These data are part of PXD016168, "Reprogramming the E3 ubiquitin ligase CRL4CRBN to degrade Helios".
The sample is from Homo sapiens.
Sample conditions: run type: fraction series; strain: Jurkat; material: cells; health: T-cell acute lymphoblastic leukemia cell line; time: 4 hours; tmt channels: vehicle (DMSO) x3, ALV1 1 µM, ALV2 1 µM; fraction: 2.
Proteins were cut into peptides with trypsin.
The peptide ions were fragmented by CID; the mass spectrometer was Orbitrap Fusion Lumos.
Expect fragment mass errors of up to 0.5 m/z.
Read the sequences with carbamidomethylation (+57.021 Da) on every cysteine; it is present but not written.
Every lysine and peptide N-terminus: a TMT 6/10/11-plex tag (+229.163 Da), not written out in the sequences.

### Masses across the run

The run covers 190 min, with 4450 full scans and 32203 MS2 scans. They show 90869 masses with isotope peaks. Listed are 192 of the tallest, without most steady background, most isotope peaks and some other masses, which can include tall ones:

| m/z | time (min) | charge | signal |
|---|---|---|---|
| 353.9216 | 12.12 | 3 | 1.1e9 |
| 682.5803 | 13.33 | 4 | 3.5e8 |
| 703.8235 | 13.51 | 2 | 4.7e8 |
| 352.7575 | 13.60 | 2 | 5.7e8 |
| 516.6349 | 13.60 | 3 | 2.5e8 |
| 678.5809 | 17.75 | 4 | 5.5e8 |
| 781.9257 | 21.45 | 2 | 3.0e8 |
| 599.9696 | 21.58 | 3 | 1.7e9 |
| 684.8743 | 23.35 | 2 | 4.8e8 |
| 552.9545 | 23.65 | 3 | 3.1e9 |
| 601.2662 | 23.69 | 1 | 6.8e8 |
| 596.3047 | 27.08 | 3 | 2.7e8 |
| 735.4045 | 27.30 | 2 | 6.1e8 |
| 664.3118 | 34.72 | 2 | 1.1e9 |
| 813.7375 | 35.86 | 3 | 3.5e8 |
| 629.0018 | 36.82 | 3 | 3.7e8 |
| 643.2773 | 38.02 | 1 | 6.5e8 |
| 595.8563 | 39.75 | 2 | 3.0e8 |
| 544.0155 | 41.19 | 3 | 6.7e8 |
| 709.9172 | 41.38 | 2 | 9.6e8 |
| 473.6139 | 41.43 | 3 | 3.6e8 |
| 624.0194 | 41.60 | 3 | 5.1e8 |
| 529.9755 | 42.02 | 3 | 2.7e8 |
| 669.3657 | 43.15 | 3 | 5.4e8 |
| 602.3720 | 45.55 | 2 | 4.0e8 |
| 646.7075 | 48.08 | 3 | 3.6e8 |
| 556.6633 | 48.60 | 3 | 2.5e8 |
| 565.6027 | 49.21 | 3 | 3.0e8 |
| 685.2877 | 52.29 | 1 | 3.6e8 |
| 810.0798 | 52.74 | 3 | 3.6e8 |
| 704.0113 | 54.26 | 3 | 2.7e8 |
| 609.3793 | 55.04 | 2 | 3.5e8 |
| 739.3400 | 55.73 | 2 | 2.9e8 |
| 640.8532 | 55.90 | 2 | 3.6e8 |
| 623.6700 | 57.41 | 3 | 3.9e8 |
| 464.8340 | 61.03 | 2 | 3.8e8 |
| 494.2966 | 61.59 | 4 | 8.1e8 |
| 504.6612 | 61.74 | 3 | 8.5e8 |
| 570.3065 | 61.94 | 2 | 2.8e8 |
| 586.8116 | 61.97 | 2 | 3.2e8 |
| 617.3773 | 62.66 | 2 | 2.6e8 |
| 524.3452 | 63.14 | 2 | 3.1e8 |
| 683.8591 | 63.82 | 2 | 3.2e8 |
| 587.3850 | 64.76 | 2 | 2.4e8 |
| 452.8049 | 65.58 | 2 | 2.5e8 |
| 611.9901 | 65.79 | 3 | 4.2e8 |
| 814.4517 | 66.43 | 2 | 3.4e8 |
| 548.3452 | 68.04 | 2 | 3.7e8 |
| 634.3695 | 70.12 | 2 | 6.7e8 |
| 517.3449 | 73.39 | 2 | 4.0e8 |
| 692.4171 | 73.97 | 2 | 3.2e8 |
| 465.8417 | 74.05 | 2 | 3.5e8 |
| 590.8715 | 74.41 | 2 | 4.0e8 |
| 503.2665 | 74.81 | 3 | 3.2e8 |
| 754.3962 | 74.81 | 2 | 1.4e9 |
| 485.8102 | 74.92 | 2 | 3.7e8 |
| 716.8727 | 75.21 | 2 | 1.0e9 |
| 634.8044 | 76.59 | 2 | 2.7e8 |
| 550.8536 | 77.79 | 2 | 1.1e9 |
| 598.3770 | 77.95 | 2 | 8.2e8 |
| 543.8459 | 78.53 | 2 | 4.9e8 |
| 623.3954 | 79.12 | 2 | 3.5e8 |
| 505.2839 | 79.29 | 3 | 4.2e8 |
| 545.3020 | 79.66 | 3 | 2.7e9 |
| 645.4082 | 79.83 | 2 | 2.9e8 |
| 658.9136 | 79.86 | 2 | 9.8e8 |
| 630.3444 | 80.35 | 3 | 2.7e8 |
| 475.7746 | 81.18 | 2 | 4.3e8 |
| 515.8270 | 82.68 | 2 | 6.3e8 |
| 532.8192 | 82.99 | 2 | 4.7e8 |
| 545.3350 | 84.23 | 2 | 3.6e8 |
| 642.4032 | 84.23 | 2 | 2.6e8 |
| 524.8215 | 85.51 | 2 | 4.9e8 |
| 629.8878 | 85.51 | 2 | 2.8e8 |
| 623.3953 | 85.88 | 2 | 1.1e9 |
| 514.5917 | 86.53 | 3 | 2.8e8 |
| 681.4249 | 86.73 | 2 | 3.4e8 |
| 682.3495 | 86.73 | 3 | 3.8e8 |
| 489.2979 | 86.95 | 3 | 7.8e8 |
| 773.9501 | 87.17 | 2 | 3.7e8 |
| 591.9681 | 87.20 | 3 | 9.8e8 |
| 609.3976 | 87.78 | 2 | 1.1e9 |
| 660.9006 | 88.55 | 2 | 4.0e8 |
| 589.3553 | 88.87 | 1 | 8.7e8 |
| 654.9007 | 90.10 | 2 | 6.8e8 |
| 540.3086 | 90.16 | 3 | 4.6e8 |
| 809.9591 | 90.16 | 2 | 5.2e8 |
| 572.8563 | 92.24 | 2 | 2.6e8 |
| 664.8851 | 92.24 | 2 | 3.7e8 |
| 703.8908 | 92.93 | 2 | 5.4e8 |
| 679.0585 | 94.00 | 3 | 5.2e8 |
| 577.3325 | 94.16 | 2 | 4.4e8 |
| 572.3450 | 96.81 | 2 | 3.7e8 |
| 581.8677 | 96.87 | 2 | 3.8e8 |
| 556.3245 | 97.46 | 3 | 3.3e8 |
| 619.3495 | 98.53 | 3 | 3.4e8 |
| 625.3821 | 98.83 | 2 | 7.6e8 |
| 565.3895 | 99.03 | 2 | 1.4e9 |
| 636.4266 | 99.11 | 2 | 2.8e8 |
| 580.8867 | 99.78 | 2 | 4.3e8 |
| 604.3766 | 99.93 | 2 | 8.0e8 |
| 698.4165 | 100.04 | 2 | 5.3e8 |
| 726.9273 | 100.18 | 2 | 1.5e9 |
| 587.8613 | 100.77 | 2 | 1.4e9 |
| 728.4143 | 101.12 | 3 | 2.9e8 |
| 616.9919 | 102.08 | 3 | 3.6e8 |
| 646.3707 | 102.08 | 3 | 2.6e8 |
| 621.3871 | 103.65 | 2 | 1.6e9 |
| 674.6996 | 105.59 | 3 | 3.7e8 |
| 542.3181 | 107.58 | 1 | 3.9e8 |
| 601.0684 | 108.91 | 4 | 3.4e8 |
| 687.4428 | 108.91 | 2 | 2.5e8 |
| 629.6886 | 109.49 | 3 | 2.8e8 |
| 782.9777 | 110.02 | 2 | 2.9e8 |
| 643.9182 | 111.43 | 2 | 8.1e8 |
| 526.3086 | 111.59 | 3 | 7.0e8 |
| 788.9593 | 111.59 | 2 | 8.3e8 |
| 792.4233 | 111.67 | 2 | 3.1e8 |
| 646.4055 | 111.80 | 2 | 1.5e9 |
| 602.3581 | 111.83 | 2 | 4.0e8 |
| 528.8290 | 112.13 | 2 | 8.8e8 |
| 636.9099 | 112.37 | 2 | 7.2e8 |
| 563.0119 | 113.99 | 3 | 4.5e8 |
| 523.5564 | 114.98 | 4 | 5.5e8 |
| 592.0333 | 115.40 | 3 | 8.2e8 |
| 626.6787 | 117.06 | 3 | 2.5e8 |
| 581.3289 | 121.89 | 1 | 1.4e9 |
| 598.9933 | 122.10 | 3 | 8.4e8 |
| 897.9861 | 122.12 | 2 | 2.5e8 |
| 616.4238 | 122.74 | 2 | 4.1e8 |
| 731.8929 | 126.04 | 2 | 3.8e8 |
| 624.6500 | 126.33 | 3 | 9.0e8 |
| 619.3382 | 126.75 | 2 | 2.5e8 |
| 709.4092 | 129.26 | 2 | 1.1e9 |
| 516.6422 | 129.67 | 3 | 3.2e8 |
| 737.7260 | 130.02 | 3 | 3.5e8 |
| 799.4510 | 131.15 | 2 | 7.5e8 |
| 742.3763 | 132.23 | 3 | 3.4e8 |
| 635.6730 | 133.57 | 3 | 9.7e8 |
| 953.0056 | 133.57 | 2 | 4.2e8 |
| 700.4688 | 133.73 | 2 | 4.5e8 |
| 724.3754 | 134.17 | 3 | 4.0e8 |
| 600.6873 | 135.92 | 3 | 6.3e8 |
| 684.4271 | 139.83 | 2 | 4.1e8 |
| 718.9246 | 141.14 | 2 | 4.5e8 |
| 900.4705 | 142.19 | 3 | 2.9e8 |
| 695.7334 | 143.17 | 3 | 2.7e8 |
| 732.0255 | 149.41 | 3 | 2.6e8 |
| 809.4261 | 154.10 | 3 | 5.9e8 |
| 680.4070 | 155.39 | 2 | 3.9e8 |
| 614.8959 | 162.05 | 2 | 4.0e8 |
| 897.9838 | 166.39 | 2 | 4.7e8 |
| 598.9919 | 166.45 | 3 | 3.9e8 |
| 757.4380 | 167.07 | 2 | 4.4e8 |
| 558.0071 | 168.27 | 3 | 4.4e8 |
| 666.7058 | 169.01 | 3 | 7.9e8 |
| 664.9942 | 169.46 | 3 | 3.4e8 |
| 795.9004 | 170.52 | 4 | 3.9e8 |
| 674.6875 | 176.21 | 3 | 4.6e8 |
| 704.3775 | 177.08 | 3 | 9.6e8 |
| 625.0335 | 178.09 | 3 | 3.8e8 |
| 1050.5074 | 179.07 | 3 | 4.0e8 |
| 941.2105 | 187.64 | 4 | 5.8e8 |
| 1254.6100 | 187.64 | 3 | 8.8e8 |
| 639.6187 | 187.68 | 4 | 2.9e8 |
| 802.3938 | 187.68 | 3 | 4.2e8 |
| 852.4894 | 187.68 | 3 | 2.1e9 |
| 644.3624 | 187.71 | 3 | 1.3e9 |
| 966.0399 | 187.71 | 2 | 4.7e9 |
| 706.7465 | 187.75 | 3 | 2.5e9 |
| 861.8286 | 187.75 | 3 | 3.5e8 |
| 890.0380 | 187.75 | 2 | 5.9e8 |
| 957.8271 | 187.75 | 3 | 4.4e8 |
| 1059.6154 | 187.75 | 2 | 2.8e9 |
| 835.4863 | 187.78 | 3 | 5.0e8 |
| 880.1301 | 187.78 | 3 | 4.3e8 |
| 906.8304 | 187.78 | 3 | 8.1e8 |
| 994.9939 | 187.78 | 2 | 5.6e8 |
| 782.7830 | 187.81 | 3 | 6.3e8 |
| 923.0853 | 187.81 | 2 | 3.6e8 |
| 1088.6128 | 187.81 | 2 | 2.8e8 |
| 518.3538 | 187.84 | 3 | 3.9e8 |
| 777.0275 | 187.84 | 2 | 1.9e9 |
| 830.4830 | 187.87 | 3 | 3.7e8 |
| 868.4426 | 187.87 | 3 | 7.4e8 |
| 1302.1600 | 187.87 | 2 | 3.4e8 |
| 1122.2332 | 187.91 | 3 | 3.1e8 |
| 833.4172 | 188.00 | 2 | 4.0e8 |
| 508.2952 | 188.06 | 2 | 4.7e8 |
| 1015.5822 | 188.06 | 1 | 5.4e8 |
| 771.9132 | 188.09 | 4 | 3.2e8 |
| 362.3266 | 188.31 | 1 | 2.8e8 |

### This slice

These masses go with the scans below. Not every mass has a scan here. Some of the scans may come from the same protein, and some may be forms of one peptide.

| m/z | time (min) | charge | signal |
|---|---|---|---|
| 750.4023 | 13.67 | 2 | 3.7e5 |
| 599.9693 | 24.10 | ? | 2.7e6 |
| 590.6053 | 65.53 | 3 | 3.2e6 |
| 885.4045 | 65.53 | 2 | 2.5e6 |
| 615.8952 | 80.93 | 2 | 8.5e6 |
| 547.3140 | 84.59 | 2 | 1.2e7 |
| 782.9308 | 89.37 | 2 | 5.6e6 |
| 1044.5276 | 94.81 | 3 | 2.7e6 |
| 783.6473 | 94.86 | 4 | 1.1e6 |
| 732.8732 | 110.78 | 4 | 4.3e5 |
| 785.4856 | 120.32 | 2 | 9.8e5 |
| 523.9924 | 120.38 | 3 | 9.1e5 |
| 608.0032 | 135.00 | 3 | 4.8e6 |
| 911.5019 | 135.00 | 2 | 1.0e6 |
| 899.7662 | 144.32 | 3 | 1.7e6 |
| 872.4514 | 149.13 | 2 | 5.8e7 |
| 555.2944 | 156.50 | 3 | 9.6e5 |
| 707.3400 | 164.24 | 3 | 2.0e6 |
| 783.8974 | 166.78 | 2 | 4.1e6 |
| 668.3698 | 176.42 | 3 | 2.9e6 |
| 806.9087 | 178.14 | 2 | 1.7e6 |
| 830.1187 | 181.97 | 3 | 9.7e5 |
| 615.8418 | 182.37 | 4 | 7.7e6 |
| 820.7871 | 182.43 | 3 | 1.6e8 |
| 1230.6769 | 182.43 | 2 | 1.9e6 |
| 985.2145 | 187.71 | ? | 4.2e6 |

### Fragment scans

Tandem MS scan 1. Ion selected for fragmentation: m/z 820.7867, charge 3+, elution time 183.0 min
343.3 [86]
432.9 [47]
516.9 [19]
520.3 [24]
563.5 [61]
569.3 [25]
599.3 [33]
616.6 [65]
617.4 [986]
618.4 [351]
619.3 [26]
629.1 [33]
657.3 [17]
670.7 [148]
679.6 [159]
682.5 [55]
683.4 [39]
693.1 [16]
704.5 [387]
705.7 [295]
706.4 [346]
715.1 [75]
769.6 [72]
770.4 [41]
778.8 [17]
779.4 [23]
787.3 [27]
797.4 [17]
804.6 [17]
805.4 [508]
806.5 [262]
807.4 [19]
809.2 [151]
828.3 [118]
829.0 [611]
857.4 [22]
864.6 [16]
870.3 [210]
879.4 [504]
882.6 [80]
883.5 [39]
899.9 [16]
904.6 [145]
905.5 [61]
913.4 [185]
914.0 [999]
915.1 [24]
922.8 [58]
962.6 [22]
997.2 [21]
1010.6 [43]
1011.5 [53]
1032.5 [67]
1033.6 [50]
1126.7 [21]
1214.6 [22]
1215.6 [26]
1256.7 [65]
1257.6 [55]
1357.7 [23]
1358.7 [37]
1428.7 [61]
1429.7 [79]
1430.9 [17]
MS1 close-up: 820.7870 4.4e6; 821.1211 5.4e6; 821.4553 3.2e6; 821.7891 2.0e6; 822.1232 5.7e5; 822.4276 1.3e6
Fragment assignments: y3 (520.3) | y4 (617.4) | y5 (704.5) | y6 (805.4) | y7 (904.6) | y8 (1032.5) | b1 (343.3) | b3 (569.3) | b4 (682.5) | b6 (882.6) | b7 (1010.6) | b9 (1256.7) | b10 (1357.7) | b10++ (679.6) | b11 (1428.7) | b11++ (715.1) | b13++ (828.3) | b14++ (879.4) | y4-H2O (599.3) | b10-H2O++ (670.7) | b11-H2O++ (706.4) | b15-H2O++ (913.4) | b14-H2O++ or b14-NH3++ (870.3) | y4 iso1 (618.4) | y6 iso1 (806.5) | b6 iso1 (883.5) | y7 iso1 (905.5) | y8 iso1 (1033.6) | b9 iso1 (1257.6)
Suggested sequence: IPEISIQDMTAQVTSPSGK (near certain, 99%)

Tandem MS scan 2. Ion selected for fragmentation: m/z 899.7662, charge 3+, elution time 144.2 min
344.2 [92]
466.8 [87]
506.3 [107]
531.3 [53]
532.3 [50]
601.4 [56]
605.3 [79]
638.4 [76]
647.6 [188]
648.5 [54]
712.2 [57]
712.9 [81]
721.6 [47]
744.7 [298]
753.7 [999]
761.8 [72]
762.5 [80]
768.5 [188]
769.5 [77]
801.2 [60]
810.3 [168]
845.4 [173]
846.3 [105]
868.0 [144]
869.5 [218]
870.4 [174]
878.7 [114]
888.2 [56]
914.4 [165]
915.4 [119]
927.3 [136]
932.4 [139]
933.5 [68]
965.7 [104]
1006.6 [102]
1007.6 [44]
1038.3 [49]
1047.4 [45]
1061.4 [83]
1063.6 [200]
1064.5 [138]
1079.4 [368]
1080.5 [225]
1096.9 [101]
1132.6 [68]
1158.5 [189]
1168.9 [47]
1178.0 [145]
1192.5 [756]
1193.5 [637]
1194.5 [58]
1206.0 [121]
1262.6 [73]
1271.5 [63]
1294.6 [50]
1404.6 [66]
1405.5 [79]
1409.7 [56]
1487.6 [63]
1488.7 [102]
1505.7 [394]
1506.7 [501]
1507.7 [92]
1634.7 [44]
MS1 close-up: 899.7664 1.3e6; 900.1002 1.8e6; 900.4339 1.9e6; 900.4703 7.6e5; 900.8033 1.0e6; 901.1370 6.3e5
Fragment assignments: y4 (506.3) | y5 (605.3) | y6 (768.5) | y7 (869.5) | y8 (1006.6) | y9 (1063.6) | y11++ (647.6) | y14++ (810.3) | y16++ (927.3) | y20++ (1178.0) | b1 (344.2) | b3 (601.4) | b5 (845.4) | b6 (932.4) | b6++ (466.8) | b7 (1079.4) | b10 (1404.6) | b12 (1634.7) | b15++ (965.7) | b16++ (1047.4) | b17++ (1096.9) | b19++ (1206.0) | y11-H2O++ (638.4) | y13-NH3 (1488.7) | b6-H2O (914.4) | b7-H2O (1061.4) | y13++ or b11++ (753.7) | b8 or y10 (1192.5) | y13 or b11 (1505.7) | y6 iso1 (769.5) | b6 iso1 (933.5) | y8 iso1 (1007.6) | y9 iso1 (1064.5) | b7 iso1 (1080.5)
Suggested sequence: NPCEDSFLPDTEGHTYVAFIR (near certain, 99%)

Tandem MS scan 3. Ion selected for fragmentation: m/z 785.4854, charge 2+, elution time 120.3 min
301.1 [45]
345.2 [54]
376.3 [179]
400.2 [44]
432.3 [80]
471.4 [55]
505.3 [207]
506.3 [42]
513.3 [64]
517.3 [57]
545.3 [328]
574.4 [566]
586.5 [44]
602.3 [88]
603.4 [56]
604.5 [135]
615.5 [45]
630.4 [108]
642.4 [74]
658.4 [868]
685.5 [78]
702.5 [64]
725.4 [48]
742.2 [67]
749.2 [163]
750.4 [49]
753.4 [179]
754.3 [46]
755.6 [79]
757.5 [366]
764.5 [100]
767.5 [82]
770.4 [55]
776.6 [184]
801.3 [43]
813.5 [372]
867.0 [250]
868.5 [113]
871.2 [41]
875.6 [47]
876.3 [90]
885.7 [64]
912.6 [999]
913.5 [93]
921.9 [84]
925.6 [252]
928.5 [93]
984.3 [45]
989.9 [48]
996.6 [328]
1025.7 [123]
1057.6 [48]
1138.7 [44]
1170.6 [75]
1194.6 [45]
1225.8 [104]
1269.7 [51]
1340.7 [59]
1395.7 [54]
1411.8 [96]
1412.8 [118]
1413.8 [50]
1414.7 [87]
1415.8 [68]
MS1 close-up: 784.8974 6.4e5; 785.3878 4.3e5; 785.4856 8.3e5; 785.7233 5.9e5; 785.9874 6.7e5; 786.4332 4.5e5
Fragment assignments: y1 (376.3) | y3 (574.4) | y4 (702.5) | y6 (912.6) | y7 (1025.7) | y7++ (513.3) | y8 (1138.7) | y9 (1225.8) | b1 (345.2) | b2 (432.3) | b3 (545.3) | b4 (658.4) | b5 (755.6) | b6 (868.5) | b7 (996.6) | b9 (1194.6) | y4-NH3 (685.5) | y9-H2O++ (604.5) | a3 (517.3) | a4 (630.4) | parent-H2O++ (776.6) | y6 iso1 (913.5)
Suggested sequence: DSLLPLQPTK (near certain, 99%)

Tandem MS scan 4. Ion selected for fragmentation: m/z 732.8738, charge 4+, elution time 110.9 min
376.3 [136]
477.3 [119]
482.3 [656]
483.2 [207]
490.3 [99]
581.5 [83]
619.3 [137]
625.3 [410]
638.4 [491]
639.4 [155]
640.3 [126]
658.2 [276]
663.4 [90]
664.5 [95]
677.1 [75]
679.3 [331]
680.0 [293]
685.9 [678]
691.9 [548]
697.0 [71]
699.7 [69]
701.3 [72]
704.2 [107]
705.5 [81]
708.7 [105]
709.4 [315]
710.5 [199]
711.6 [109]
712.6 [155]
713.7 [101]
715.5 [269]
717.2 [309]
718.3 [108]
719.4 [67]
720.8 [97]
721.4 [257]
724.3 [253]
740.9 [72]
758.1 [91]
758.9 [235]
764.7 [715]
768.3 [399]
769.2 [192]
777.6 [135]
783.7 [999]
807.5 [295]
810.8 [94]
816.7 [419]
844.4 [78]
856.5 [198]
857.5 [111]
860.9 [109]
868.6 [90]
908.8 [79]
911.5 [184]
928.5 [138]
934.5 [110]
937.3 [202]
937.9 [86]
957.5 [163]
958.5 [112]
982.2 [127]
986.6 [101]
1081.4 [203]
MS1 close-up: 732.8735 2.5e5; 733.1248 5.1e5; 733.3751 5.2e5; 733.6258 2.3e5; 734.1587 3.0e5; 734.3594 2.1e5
Fragment assignments: y4 (482.3) | y5 (581.5) | y6 (638.4) | y7 (709.4) | y8 (856.5) | y9 (957.5) | y16++ (844.4) | y17++ (908.8) | y18++ (982.2) | b2 (477.3) | b4 (768.3) | b10++ (699.7) | b13++ (868.6) | b14+++ (625.3) | b15++ (986.6) | b16+++ (691.9) | b17+++ (740.9) | b18+++ (764.7) | b19+++ (783.7) | b20+++ (816.7) | y4 iso1 (483.2) | y6 iso1 (639.4) | b4 iso1 (769.2) | y8 iso1 (857.5) | y9 iso1 (958.5)
Suggested sequence: CSYQPTM[Oxidation]EGVHTVHVTFAGVPIPR (near certain, 99%)

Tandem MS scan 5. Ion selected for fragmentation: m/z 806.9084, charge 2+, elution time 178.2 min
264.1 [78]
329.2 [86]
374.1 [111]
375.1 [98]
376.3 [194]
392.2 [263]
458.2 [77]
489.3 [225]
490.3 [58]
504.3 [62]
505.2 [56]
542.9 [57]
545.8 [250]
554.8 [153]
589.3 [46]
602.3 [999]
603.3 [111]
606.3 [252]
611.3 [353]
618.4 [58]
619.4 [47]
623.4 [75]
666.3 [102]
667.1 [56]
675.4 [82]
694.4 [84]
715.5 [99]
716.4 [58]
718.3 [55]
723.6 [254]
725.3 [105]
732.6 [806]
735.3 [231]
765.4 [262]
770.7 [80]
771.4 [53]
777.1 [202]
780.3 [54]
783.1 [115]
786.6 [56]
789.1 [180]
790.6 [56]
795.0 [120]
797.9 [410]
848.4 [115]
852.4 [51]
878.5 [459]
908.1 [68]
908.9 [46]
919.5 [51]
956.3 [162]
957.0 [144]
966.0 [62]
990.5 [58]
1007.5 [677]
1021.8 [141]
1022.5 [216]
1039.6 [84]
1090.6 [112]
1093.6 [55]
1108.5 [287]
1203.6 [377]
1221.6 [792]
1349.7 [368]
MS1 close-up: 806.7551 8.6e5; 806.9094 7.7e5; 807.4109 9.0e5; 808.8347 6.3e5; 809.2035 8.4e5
Fragment assignments: y2 (264.1) | y3 (392.2) | y4 (505.2) | y5 (606.3) | y6 (735.3) | y7 (848.4) | y8 (919.5) | y9 (990.5) | b3 (623.4) | b4 (694.4) | b5 (765.4) | b6 (878.5) | b7 (1007.5) | b8 (1108.5) | b9 (1221.6) | b10 (1349.7) | y3-H2O (374.1) | y5-NH3 (589.3) | y6-NH3 (718.3) | b8-H2O (1090.6) | b9-H2O (1203.6) | a4 (666.3) | parent-H2O++ (797.9)
Suggested sequence: TYEAALETIQNM (near certain, 99%)

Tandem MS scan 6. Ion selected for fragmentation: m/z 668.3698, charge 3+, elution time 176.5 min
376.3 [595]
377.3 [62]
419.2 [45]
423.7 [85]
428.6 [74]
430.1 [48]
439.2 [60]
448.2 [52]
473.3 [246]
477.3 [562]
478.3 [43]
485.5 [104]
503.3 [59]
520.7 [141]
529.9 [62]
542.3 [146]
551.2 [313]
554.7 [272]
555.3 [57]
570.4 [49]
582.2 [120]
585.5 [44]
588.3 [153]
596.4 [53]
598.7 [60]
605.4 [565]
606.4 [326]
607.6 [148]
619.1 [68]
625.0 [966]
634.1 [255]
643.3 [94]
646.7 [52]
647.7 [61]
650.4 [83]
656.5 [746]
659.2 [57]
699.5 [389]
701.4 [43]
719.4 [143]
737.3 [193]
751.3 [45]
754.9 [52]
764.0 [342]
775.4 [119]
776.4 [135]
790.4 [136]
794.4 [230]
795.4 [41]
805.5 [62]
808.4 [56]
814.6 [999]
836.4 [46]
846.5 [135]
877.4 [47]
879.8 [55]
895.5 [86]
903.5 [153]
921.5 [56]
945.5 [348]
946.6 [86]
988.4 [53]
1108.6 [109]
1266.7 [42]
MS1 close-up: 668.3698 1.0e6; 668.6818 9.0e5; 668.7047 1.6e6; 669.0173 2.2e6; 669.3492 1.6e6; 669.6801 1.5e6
Fragment assignments: y1 (376.3) | y2 (477.3) | y3 (606.4) | y4 (737.3) | y5 (794.4) | y6 (895.5) | y6++ (448.2) | y7++ (529.9) | b5 (775.4) | b6 (846.5) | b7 (945.5) | b7++ (473.3) | b8 (1108.6) | b8++ (554.7) | b9++ (605.4) | b10 (1266.7) | b10++ (634.1) | b11++ (699.5) | b12++ (764.0) | b13++ (814.6) | y3-H2O (588.3) | y4-H2O (719.4) | y5-H2O (776.4) | y6-H2O (877.4) | y7-H2O++ (520.7) | y8-H2O++ (570.4) | b9-H2O++ (596.4) | b10-H2O++ (625.0) | b12-H2O++ (754.9) | b13-H2O++ (805.5) | y1 iso1 (377.3) | y2 iso1 (478.3) | y5 iso1 (795.4) | b7 iso1 (946.6)
Suggested sequence: EIFGVAVYTGMETK (near certain, 99%)

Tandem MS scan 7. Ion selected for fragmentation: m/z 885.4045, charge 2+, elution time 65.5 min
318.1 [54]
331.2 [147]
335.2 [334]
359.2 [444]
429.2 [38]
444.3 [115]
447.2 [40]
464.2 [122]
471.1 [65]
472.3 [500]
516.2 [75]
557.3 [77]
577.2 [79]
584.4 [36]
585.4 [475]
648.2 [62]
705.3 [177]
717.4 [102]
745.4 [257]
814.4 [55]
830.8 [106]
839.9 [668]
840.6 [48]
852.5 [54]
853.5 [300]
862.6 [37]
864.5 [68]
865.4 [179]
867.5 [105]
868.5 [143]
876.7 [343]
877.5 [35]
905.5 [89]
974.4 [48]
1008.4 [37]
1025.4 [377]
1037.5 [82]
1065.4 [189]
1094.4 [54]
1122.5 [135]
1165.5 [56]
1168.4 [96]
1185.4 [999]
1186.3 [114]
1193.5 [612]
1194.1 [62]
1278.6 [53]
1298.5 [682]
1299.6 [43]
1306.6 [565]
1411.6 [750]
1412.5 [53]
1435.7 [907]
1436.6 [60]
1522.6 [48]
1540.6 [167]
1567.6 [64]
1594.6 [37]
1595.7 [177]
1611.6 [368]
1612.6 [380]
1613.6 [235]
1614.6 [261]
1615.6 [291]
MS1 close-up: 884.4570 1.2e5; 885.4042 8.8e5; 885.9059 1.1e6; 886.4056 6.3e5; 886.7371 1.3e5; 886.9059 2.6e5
Fragment assignments: y2 (335.2) | y3 (464.2) | y4 (577.2) | y5 (648.2) | y6 (705.3) | y7 (865.4) | y8 (1025.4) | y9 (1185.4) | y10 (1298.5) | y11 (1411.6) | b1 (359.2) | b2 (472.3) | b3 (585.4) | b4 (745.4) | b5 (905.5) | b6 (1065.4) | b7 (1122.5) | b8 (1193.5) | b9 (1306.6) | b10 (1435.7) | b11 (1595.7) | y2-NH3 (318.1) | y3-NH3 (447.2) | y8-NH3 (1008.4) | y9-NH3 (1168.4) | a1 (331.2) | a2 (444.3) | a3 (557.3) | a4 (717.4) | a6 (1037.5) | a7 (1094.4) | a8 (1165.5) | a9 (1278.6) | a11 (1567.6) | parent-H2O++ (876.7) | y9 iso1 (1186.3) | y10 iso1 (1299.6) | y11 iso1 (1412.5) | b10 iso1 (1436.6)
Suggested sequence: ELLCCCGAIECR (near certain, 99%)

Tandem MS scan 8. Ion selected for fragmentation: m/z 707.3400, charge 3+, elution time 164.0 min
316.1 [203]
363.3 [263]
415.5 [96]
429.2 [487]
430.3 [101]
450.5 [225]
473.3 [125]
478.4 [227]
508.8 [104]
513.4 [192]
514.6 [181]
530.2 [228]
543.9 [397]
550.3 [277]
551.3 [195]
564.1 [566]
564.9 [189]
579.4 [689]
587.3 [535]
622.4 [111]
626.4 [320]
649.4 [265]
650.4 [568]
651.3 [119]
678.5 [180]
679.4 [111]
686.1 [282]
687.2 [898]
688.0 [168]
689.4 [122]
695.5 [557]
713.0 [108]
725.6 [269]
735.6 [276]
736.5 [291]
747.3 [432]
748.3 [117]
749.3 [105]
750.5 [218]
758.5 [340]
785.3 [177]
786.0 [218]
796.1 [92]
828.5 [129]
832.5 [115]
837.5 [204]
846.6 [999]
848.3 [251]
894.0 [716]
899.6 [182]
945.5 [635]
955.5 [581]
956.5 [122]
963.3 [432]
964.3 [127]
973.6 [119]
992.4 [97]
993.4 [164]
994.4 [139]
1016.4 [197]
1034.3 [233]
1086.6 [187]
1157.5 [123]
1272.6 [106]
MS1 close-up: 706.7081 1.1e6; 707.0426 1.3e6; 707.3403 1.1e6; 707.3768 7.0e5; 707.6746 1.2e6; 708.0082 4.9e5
Fragment assignments: y2 (316.1) | y3 (429.2) | y4 (530.2) | y5 (587.3) | y6 (747.3) | y7 (848.3) | y8 (963.3) | y9 (1034.3) | b3 (513.4) | b4 (626.4) | b5 (725.6) | b7 (955.5) | b8 (1086.6) | b8++ (543.9) | b9 (1157.5) | b9++ (579.4) | b10 (1272.6) | b11++ (687.2) | b13++ (796.1) | b14++ (846.6) | y8-H2O++ (473.3) | y9-H2O (1016.4) | y12-H2O++ (689.4) | b11-H2O++ (678.5) | b12-H2O++ (758.5) | b14-H2O++ (837.5) | b15-H2O++ (894.0) | y3 iso1 (430.3) | y6 iso1 (748.3) | b7 iso1 (956.5) | y8 iso1 (964.3)
Suggested sequence: VAILVDDMADTCGTICH (near certain, 99%)

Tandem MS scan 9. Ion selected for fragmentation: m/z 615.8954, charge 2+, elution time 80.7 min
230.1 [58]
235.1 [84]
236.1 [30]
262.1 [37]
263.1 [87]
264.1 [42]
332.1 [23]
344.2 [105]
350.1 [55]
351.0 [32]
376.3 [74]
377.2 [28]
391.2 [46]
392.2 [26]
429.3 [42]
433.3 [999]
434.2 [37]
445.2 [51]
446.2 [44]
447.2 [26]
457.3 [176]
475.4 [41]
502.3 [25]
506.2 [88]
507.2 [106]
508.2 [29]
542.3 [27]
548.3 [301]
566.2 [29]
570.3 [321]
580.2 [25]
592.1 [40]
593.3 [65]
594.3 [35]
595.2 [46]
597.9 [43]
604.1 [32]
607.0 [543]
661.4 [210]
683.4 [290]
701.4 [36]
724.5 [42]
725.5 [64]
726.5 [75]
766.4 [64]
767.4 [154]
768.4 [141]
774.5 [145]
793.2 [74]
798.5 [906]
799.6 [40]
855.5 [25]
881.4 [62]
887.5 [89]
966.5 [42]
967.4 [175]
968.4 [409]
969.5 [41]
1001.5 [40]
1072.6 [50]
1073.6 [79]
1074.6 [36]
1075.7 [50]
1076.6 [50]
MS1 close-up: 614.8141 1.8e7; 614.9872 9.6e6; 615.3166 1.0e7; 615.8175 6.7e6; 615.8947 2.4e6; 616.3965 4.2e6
Fragment assignments: y1 (376.3) | y2 (433.3) | y3 (548.3) | y4 (661.4) | y5 (774.5) | y6 (887.5) | b1 (344.2) | b2 (457.3) | b3 (570.3) | b4 (683.4) | b5 (798.5) | b6 (855.5) | a2 (429.3) | a3 (542.3) | parent-H2O++ (607.0) | y2 iso1 (434.2) | b5 iso1 (799.6)
Suggested sequence: NLLLN[Deamidated]GK (very likely, 90%) / NIIIN[Deamidated]GK (long shot, 10%)
These differ only by I and L, which have the same mass.

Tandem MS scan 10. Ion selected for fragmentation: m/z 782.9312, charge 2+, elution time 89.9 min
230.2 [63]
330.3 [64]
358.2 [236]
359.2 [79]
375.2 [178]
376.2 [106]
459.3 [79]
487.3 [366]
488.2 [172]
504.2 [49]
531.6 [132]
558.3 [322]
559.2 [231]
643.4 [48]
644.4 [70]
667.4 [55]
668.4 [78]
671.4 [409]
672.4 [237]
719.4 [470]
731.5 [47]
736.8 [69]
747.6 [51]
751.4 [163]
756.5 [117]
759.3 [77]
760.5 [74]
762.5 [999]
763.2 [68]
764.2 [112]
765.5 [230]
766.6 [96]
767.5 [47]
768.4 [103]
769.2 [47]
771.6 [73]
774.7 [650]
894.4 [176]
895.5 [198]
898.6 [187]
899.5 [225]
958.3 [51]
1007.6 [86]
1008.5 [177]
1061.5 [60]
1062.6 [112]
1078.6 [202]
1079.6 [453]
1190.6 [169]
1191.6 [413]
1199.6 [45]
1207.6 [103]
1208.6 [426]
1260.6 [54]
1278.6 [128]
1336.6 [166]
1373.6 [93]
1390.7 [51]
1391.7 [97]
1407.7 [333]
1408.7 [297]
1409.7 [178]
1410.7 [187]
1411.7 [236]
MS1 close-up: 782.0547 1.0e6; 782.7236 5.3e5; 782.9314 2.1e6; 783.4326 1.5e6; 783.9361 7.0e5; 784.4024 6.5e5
Fragment assignments: y3 (375.2) | y4 (504.2) | y5 (667.4) | y7 (894.4) | y8 (1007.6) | y9 (1078.6) | y10 (1207.6) | b1 (358.2) | b2 (487.3) | b3 (558.3) | b4 (671.4) | b6 (898.6) | b8 (1190.6) | b10 (1390.7) | b9-NH3 (1260.6) | a1 (330.3) | a2 (459.3) | a4 (643.4) | a5 (756.5) | b1 iso1 (359.2) | b4 iso1 (672.4)
Suggested sequence: QEAILNYESLR (near certain, 99%)

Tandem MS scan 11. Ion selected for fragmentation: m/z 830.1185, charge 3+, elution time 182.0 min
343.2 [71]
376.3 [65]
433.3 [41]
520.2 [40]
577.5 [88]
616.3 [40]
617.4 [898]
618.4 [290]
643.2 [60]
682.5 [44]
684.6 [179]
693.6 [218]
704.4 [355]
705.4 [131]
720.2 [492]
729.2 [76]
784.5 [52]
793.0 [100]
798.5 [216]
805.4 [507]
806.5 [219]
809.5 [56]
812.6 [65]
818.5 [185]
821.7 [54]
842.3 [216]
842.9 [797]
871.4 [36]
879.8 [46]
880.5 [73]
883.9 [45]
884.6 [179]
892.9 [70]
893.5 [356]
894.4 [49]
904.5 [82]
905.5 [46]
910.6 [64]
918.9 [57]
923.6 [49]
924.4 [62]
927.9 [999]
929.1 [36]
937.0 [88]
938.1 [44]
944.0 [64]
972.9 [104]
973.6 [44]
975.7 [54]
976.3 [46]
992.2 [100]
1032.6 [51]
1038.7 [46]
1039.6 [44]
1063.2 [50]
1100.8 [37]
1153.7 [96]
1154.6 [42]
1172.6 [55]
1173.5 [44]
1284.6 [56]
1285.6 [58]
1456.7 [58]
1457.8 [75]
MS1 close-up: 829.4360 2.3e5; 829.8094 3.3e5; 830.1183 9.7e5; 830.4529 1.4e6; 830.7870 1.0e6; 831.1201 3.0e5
Against scan 1, this peptide measures about 28.00 Da heavier. Shared peaks include that scan's b1, b4, y4, y5, y6 and y8. Shifted by that mass, divided by the ion's charge: scan 1's b6 to 910.6, b7 to 1038.7, b9 to 1284.6, b10++ to 693.6, b11 to 1456.7.
Fragment assignments: y1 (376.3) | y2 (433.3) | y4 (617.4) | y5 (704.4) | y6 (805.4) | y8 (1032.6) | b1 (343.2) | b4 (682.5) | b6 (910.6) | b7 (1038.7) | b8 (1153.7) | b8++ (577.5) | b9 (1284.6) | b10++ (693.6) | b11 (1456.7) | b12++ (793.0) | b13++ (842.3) | b10-H2O++ (684.6) | b11-H2O++ (720.2) | y4 iso1 (618.4) | y5 iso1 (705.4) | y6 iso1 (806.5) | b8 iso1 (1154.6)
Suggested sequence: IPEIS[Formyl]IQDMTAQVTSPSGK (very likely, 85%) / other (long shot, 15%)

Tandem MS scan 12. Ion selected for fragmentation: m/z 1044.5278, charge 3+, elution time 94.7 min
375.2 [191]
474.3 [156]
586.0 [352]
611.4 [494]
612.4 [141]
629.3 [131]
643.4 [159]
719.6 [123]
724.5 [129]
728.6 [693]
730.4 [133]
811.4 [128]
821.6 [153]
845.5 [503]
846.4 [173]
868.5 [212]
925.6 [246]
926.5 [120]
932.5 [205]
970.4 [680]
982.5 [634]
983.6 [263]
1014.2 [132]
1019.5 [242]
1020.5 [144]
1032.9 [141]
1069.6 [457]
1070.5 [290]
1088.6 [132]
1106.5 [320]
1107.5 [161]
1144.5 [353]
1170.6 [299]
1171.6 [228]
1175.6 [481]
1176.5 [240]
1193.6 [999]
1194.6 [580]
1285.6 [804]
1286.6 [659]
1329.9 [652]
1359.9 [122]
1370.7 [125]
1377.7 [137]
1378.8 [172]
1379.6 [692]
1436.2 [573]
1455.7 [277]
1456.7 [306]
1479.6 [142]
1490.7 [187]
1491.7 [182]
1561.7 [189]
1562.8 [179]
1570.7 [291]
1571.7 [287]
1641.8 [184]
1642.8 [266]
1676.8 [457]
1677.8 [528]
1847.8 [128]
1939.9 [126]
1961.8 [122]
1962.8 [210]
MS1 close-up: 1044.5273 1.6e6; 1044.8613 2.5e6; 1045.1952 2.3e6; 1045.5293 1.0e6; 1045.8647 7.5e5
Fragment assignments: y3 (375.2) | y4 (474.3) | y5 (611.4) | y6 (724.5) | y7 (811.4) | y8 (868.5) | y9 (925.6) | y10 (982.5) | y11 (1069.6) | y12 (1170.6) | y13 (1285.6) | y13++ (643.4) | y15 (1455.7) | y15++ (728.6) | y16 (1570.7) | y17 (1641.8) | y17++ (821.6) | y20++ (970.4) | y24++ (1144.5) | y28++ (1359.9) | b4 (629.3) | b5 (730.4) | b6 (845.5) | b7 (932.5) | b8 (1019.5) | b9 (1106.5) | b10 (1193.6) | b12 (1377.7) | b13 (1490.7) | b14 (1561.7) | b15 (1676.8) | b18 (1961.8) | b26++ (1329.9) | b27++ (1379.6) | b28++ (1436.2) | b29++ (1479.6) | y15-H2O++ (719.6) | b9-H2O (1088.6) | b10-H2O (1175.6) | y12++ or y18+++ (586.0) | b27-NH3++ or b27-H2O++ (1370.7) | y5 iso1 (612.4) | b6 iso1 (846.4) | y9 iso1 (926.5) | y10 iso1 (983.6) | b8 iso1 (1020.5) | y11 iso1 (1070.5) | b9 iso1 (1107.5) | y12 iso1 (1171.6) | b10 iso1 (1194.6) | y13 iso1 (1286.6) | y15 iso1 (1456.7) | b13 iso1 (1491.7) | b14 iso1 (1562.8) | y16 iso1 (1571.7) | b15 iso1 (1677.8)
Suggested sequence: ALNTTDSSSSPSLADGIDTSGGGSIHVISR (near certain, 99%)

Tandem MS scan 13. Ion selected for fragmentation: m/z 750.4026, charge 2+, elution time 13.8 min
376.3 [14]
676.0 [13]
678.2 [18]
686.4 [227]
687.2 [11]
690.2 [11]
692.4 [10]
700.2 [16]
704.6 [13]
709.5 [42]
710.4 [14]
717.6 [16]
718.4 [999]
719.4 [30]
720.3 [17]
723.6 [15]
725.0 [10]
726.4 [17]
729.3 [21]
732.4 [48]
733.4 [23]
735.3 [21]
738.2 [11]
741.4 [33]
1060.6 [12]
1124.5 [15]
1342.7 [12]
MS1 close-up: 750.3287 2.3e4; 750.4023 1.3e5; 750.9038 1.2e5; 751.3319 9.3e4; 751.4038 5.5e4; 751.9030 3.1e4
Fragment assignments: y1 (376.3) | parent-H2O++ (741.4)
Suggested sequence: NSTM[Oxidation]M[Oxidation]QAVK (toss-up, 60%) / other (toss-up, 40%)

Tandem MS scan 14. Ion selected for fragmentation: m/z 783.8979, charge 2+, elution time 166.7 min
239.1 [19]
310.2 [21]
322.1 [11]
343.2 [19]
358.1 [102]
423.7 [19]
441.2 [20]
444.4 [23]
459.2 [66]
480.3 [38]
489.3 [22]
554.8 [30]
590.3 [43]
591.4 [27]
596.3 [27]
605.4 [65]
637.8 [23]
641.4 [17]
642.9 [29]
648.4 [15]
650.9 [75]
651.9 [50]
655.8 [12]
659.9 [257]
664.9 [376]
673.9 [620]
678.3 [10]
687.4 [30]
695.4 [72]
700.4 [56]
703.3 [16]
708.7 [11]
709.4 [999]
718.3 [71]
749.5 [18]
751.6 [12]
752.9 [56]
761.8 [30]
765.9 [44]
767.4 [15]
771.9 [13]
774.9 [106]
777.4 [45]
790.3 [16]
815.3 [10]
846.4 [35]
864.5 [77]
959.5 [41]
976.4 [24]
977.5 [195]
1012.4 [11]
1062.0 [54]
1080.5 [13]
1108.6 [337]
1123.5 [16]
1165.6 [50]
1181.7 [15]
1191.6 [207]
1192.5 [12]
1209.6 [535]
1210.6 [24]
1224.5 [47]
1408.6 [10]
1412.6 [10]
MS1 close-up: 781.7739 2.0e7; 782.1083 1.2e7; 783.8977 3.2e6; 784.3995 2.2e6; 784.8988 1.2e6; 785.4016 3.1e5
Fragment assignments: y3 (358.1) | y4 (459.2) | y5 (590.3) | y9 (976.4) | y11 (1224.5) | b2 (444.4) | b3 (591.4) | b4 (648.4) | b5 (777.4) | b6 (864.5) | b7 (977.5) | b8 (1108.6) | b9 (1209.6) | b10++ (673.9) | b11++ (709.4) | y4-H2O (441.2) | b6-H2O (846.4) | b7-H2O (959.5) | b9-H2O (1191.6) | b10-H2O++ (664.9) | parent-H2O++ (774.9) | b9-H2O iso1 (1192.5) | b9 iso1 (1210.6)
Suggested sequence: LTFGESLMTHAM (near certain, 99%)

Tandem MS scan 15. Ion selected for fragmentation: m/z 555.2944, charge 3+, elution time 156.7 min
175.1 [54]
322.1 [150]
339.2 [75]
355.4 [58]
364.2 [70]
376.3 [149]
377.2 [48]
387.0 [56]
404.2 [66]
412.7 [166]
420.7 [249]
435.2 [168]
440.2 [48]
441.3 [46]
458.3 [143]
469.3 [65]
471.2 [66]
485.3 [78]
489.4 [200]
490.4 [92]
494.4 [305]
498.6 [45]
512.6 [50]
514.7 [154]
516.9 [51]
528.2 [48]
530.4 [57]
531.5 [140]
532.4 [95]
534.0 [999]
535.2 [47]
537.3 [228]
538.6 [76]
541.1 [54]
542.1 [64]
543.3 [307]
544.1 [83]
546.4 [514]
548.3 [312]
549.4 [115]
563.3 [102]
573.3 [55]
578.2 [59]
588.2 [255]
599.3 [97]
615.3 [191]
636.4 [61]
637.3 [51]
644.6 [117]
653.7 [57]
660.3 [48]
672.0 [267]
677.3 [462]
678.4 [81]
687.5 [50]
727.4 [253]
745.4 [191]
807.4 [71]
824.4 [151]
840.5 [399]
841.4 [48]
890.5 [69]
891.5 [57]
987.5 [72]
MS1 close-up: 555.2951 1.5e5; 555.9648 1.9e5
Fragment assignments: y1 (175.1) | y2 (322.1) | y3 (435.2) | y4 (563.3) | y5 (677.3) | y5++ (339.2) | y6 (824.4) | y6++ (412.7) | y7++ (469.3) | b2 (458.3) | b5 (727.4) | b6 (840.5) | b6++ (420.7) | b7 (987.5) | b7++ (494.4) | b9++ (615.3) | b10++ (672.0) | b11++ (745.4) | b2-H2O (440.2) | b3-H2O (537.3) | b7-H2O++ (485.3) | y5 iso1 (678.4) | b6 iso1 (841.4)
Suggested sequence: DLPGDLFNQLM[Oxidation]R (near certain, 99%)

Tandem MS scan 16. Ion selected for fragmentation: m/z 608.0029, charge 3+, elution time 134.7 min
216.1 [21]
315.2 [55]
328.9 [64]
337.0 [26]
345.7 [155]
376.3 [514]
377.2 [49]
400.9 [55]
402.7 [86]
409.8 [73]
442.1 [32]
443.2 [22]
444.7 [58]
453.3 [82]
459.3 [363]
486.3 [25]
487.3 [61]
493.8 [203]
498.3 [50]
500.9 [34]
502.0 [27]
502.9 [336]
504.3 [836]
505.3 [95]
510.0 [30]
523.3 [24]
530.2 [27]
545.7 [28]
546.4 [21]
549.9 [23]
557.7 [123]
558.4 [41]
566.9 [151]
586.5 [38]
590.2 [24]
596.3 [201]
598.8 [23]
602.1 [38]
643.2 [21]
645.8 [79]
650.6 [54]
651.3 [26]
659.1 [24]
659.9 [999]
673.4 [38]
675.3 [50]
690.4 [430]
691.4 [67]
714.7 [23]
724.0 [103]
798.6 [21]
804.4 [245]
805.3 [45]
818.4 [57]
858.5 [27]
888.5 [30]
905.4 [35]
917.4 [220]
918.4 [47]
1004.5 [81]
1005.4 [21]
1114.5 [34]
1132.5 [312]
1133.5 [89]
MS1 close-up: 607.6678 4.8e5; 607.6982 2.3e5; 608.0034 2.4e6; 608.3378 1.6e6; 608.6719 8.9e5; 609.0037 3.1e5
Fragment assignments: y1 (376.3) | y2 (504.3) | y3 (690.4) | y3++ (345.7) | y4 (818.4) | y4++ (409.8) | y5 (905.4) | y5++ (453.3) | y6++ (510.0) | b4 (675.3) | b5 (804.4) | b5++ (402.7) | b6 (917.4) | b6++ (459.3) | b7 (1004.5) | b7++ (502.9) | b8 (1132.5) | b8++ (566.9) | b9++ (659.9) | b10++ (724.0) | y3-NH3 (673.4) | y5-NH3 (888.5) | b7-H2O++ (493.8) | b8-H2O (1114.5) | b8-H2O++ (557.7) | y1 iso1 (377.2) | y2 iso1 (505.3) | y3 iso1 (691.4) | b5 iso1 (805.3) | b6 iso1 (918.4) | b7 iso1 (1005.4) | b8 iso1 (1133.5)
Suggested sequence: CLTAELSQWQK (near certain, 99%)

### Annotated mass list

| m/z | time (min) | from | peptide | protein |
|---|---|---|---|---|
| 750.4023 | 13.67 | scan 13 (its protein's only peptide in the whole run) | NSTM[Oxidation]M[Oxidation]QAVK (uncertain) | DCP1A, if the peptide is right (rests on one peptide) |
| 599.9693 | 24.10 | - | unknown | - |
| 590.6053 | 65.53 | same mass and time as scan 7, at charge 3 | ELLCCCGAIECR | SETDB1 |
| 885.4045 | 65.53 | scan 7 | ELLCCCGAIECR | SETDB1 |
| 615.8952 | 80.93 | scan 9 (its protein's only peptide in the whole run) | NLLLN[Deamidated]GK | MTA1 (or a close relative) (rests on one peptide) |
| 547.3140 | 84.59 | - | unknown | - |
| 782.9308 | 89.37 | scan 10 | QEAILNYESLR | GCC2 |
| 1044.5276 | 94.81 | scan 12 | ALNTTDSSSSPSLADGIDTSGGGSIHVISR | NR2C2 |
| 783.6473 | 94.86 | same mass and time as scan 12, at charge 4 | ALNTTDSSSSPSLADGIDTSGGGSIHVISR | NR2C2 |
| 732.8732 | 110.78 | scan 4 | CSYQPTM[Oxidation]EGVHTVHVTFAGVPIPR | FLNA |
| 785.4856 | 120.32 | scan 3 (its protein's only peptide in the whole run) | DSLLPLQPTK | SIPA1L3 (rests on one peptide) |
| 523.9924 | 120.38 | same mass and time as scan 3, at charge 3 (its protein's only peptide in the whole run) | DSLLPLQPTK | SIPA1L3 (rests on one peptide) |
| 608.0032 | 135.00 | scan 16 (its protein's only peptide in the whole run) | CLTAELSQWQK | CENPK (rests on one peptide) |
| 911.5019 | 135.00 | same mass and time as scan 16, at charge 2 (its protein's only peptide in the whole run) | CLTAELSQWQK | CENPK (rests on one peptide) |
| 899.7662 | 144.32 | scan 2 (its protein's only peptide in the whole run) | NPCEDSFLPDTEGHTYVAFIR | POMGNT1 (rests on one peptide) |
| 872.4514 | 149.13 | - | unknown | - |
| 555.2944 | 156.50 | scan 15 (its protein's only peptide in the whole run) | DLPGDLFNQLM[Oxidation]R | TRAPPC13 (rests on one peptide) |
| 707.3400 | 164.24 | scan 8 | VAILVDDMADTCGTICH | PRPS2 (or a close relative) |
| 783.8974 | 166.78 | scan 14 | LTFGESLMTHAM | BLMH |
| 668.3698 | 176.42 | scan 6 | EIFGVAVYTGMETK | ATP11B |
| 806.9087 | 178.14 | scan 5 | TYEAALETIQNM | PSMD11 |
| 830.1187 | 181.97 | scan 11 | IPEIS[Formyl]IQDMTAQVTSPSGK | FLNA |
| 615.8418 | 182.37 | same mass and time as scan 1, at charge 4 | IPEISIQDMTAQVTSPSGK | FLNA |
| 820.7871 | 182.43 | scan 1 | IPEISIQDMTAQVTSPSGK | FLNA |
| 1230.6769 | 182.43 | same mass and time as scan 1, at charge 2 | IPEISIQDMTAQVTSPSGK | FLNA |
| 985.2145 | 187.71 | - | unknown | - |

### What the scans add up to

- Scans 1, 4 and 11: 2 peptides of Filamin-A (FLNA, P21333). These scans cover residues 444-467 and 2166-2184 of its 2647 residues.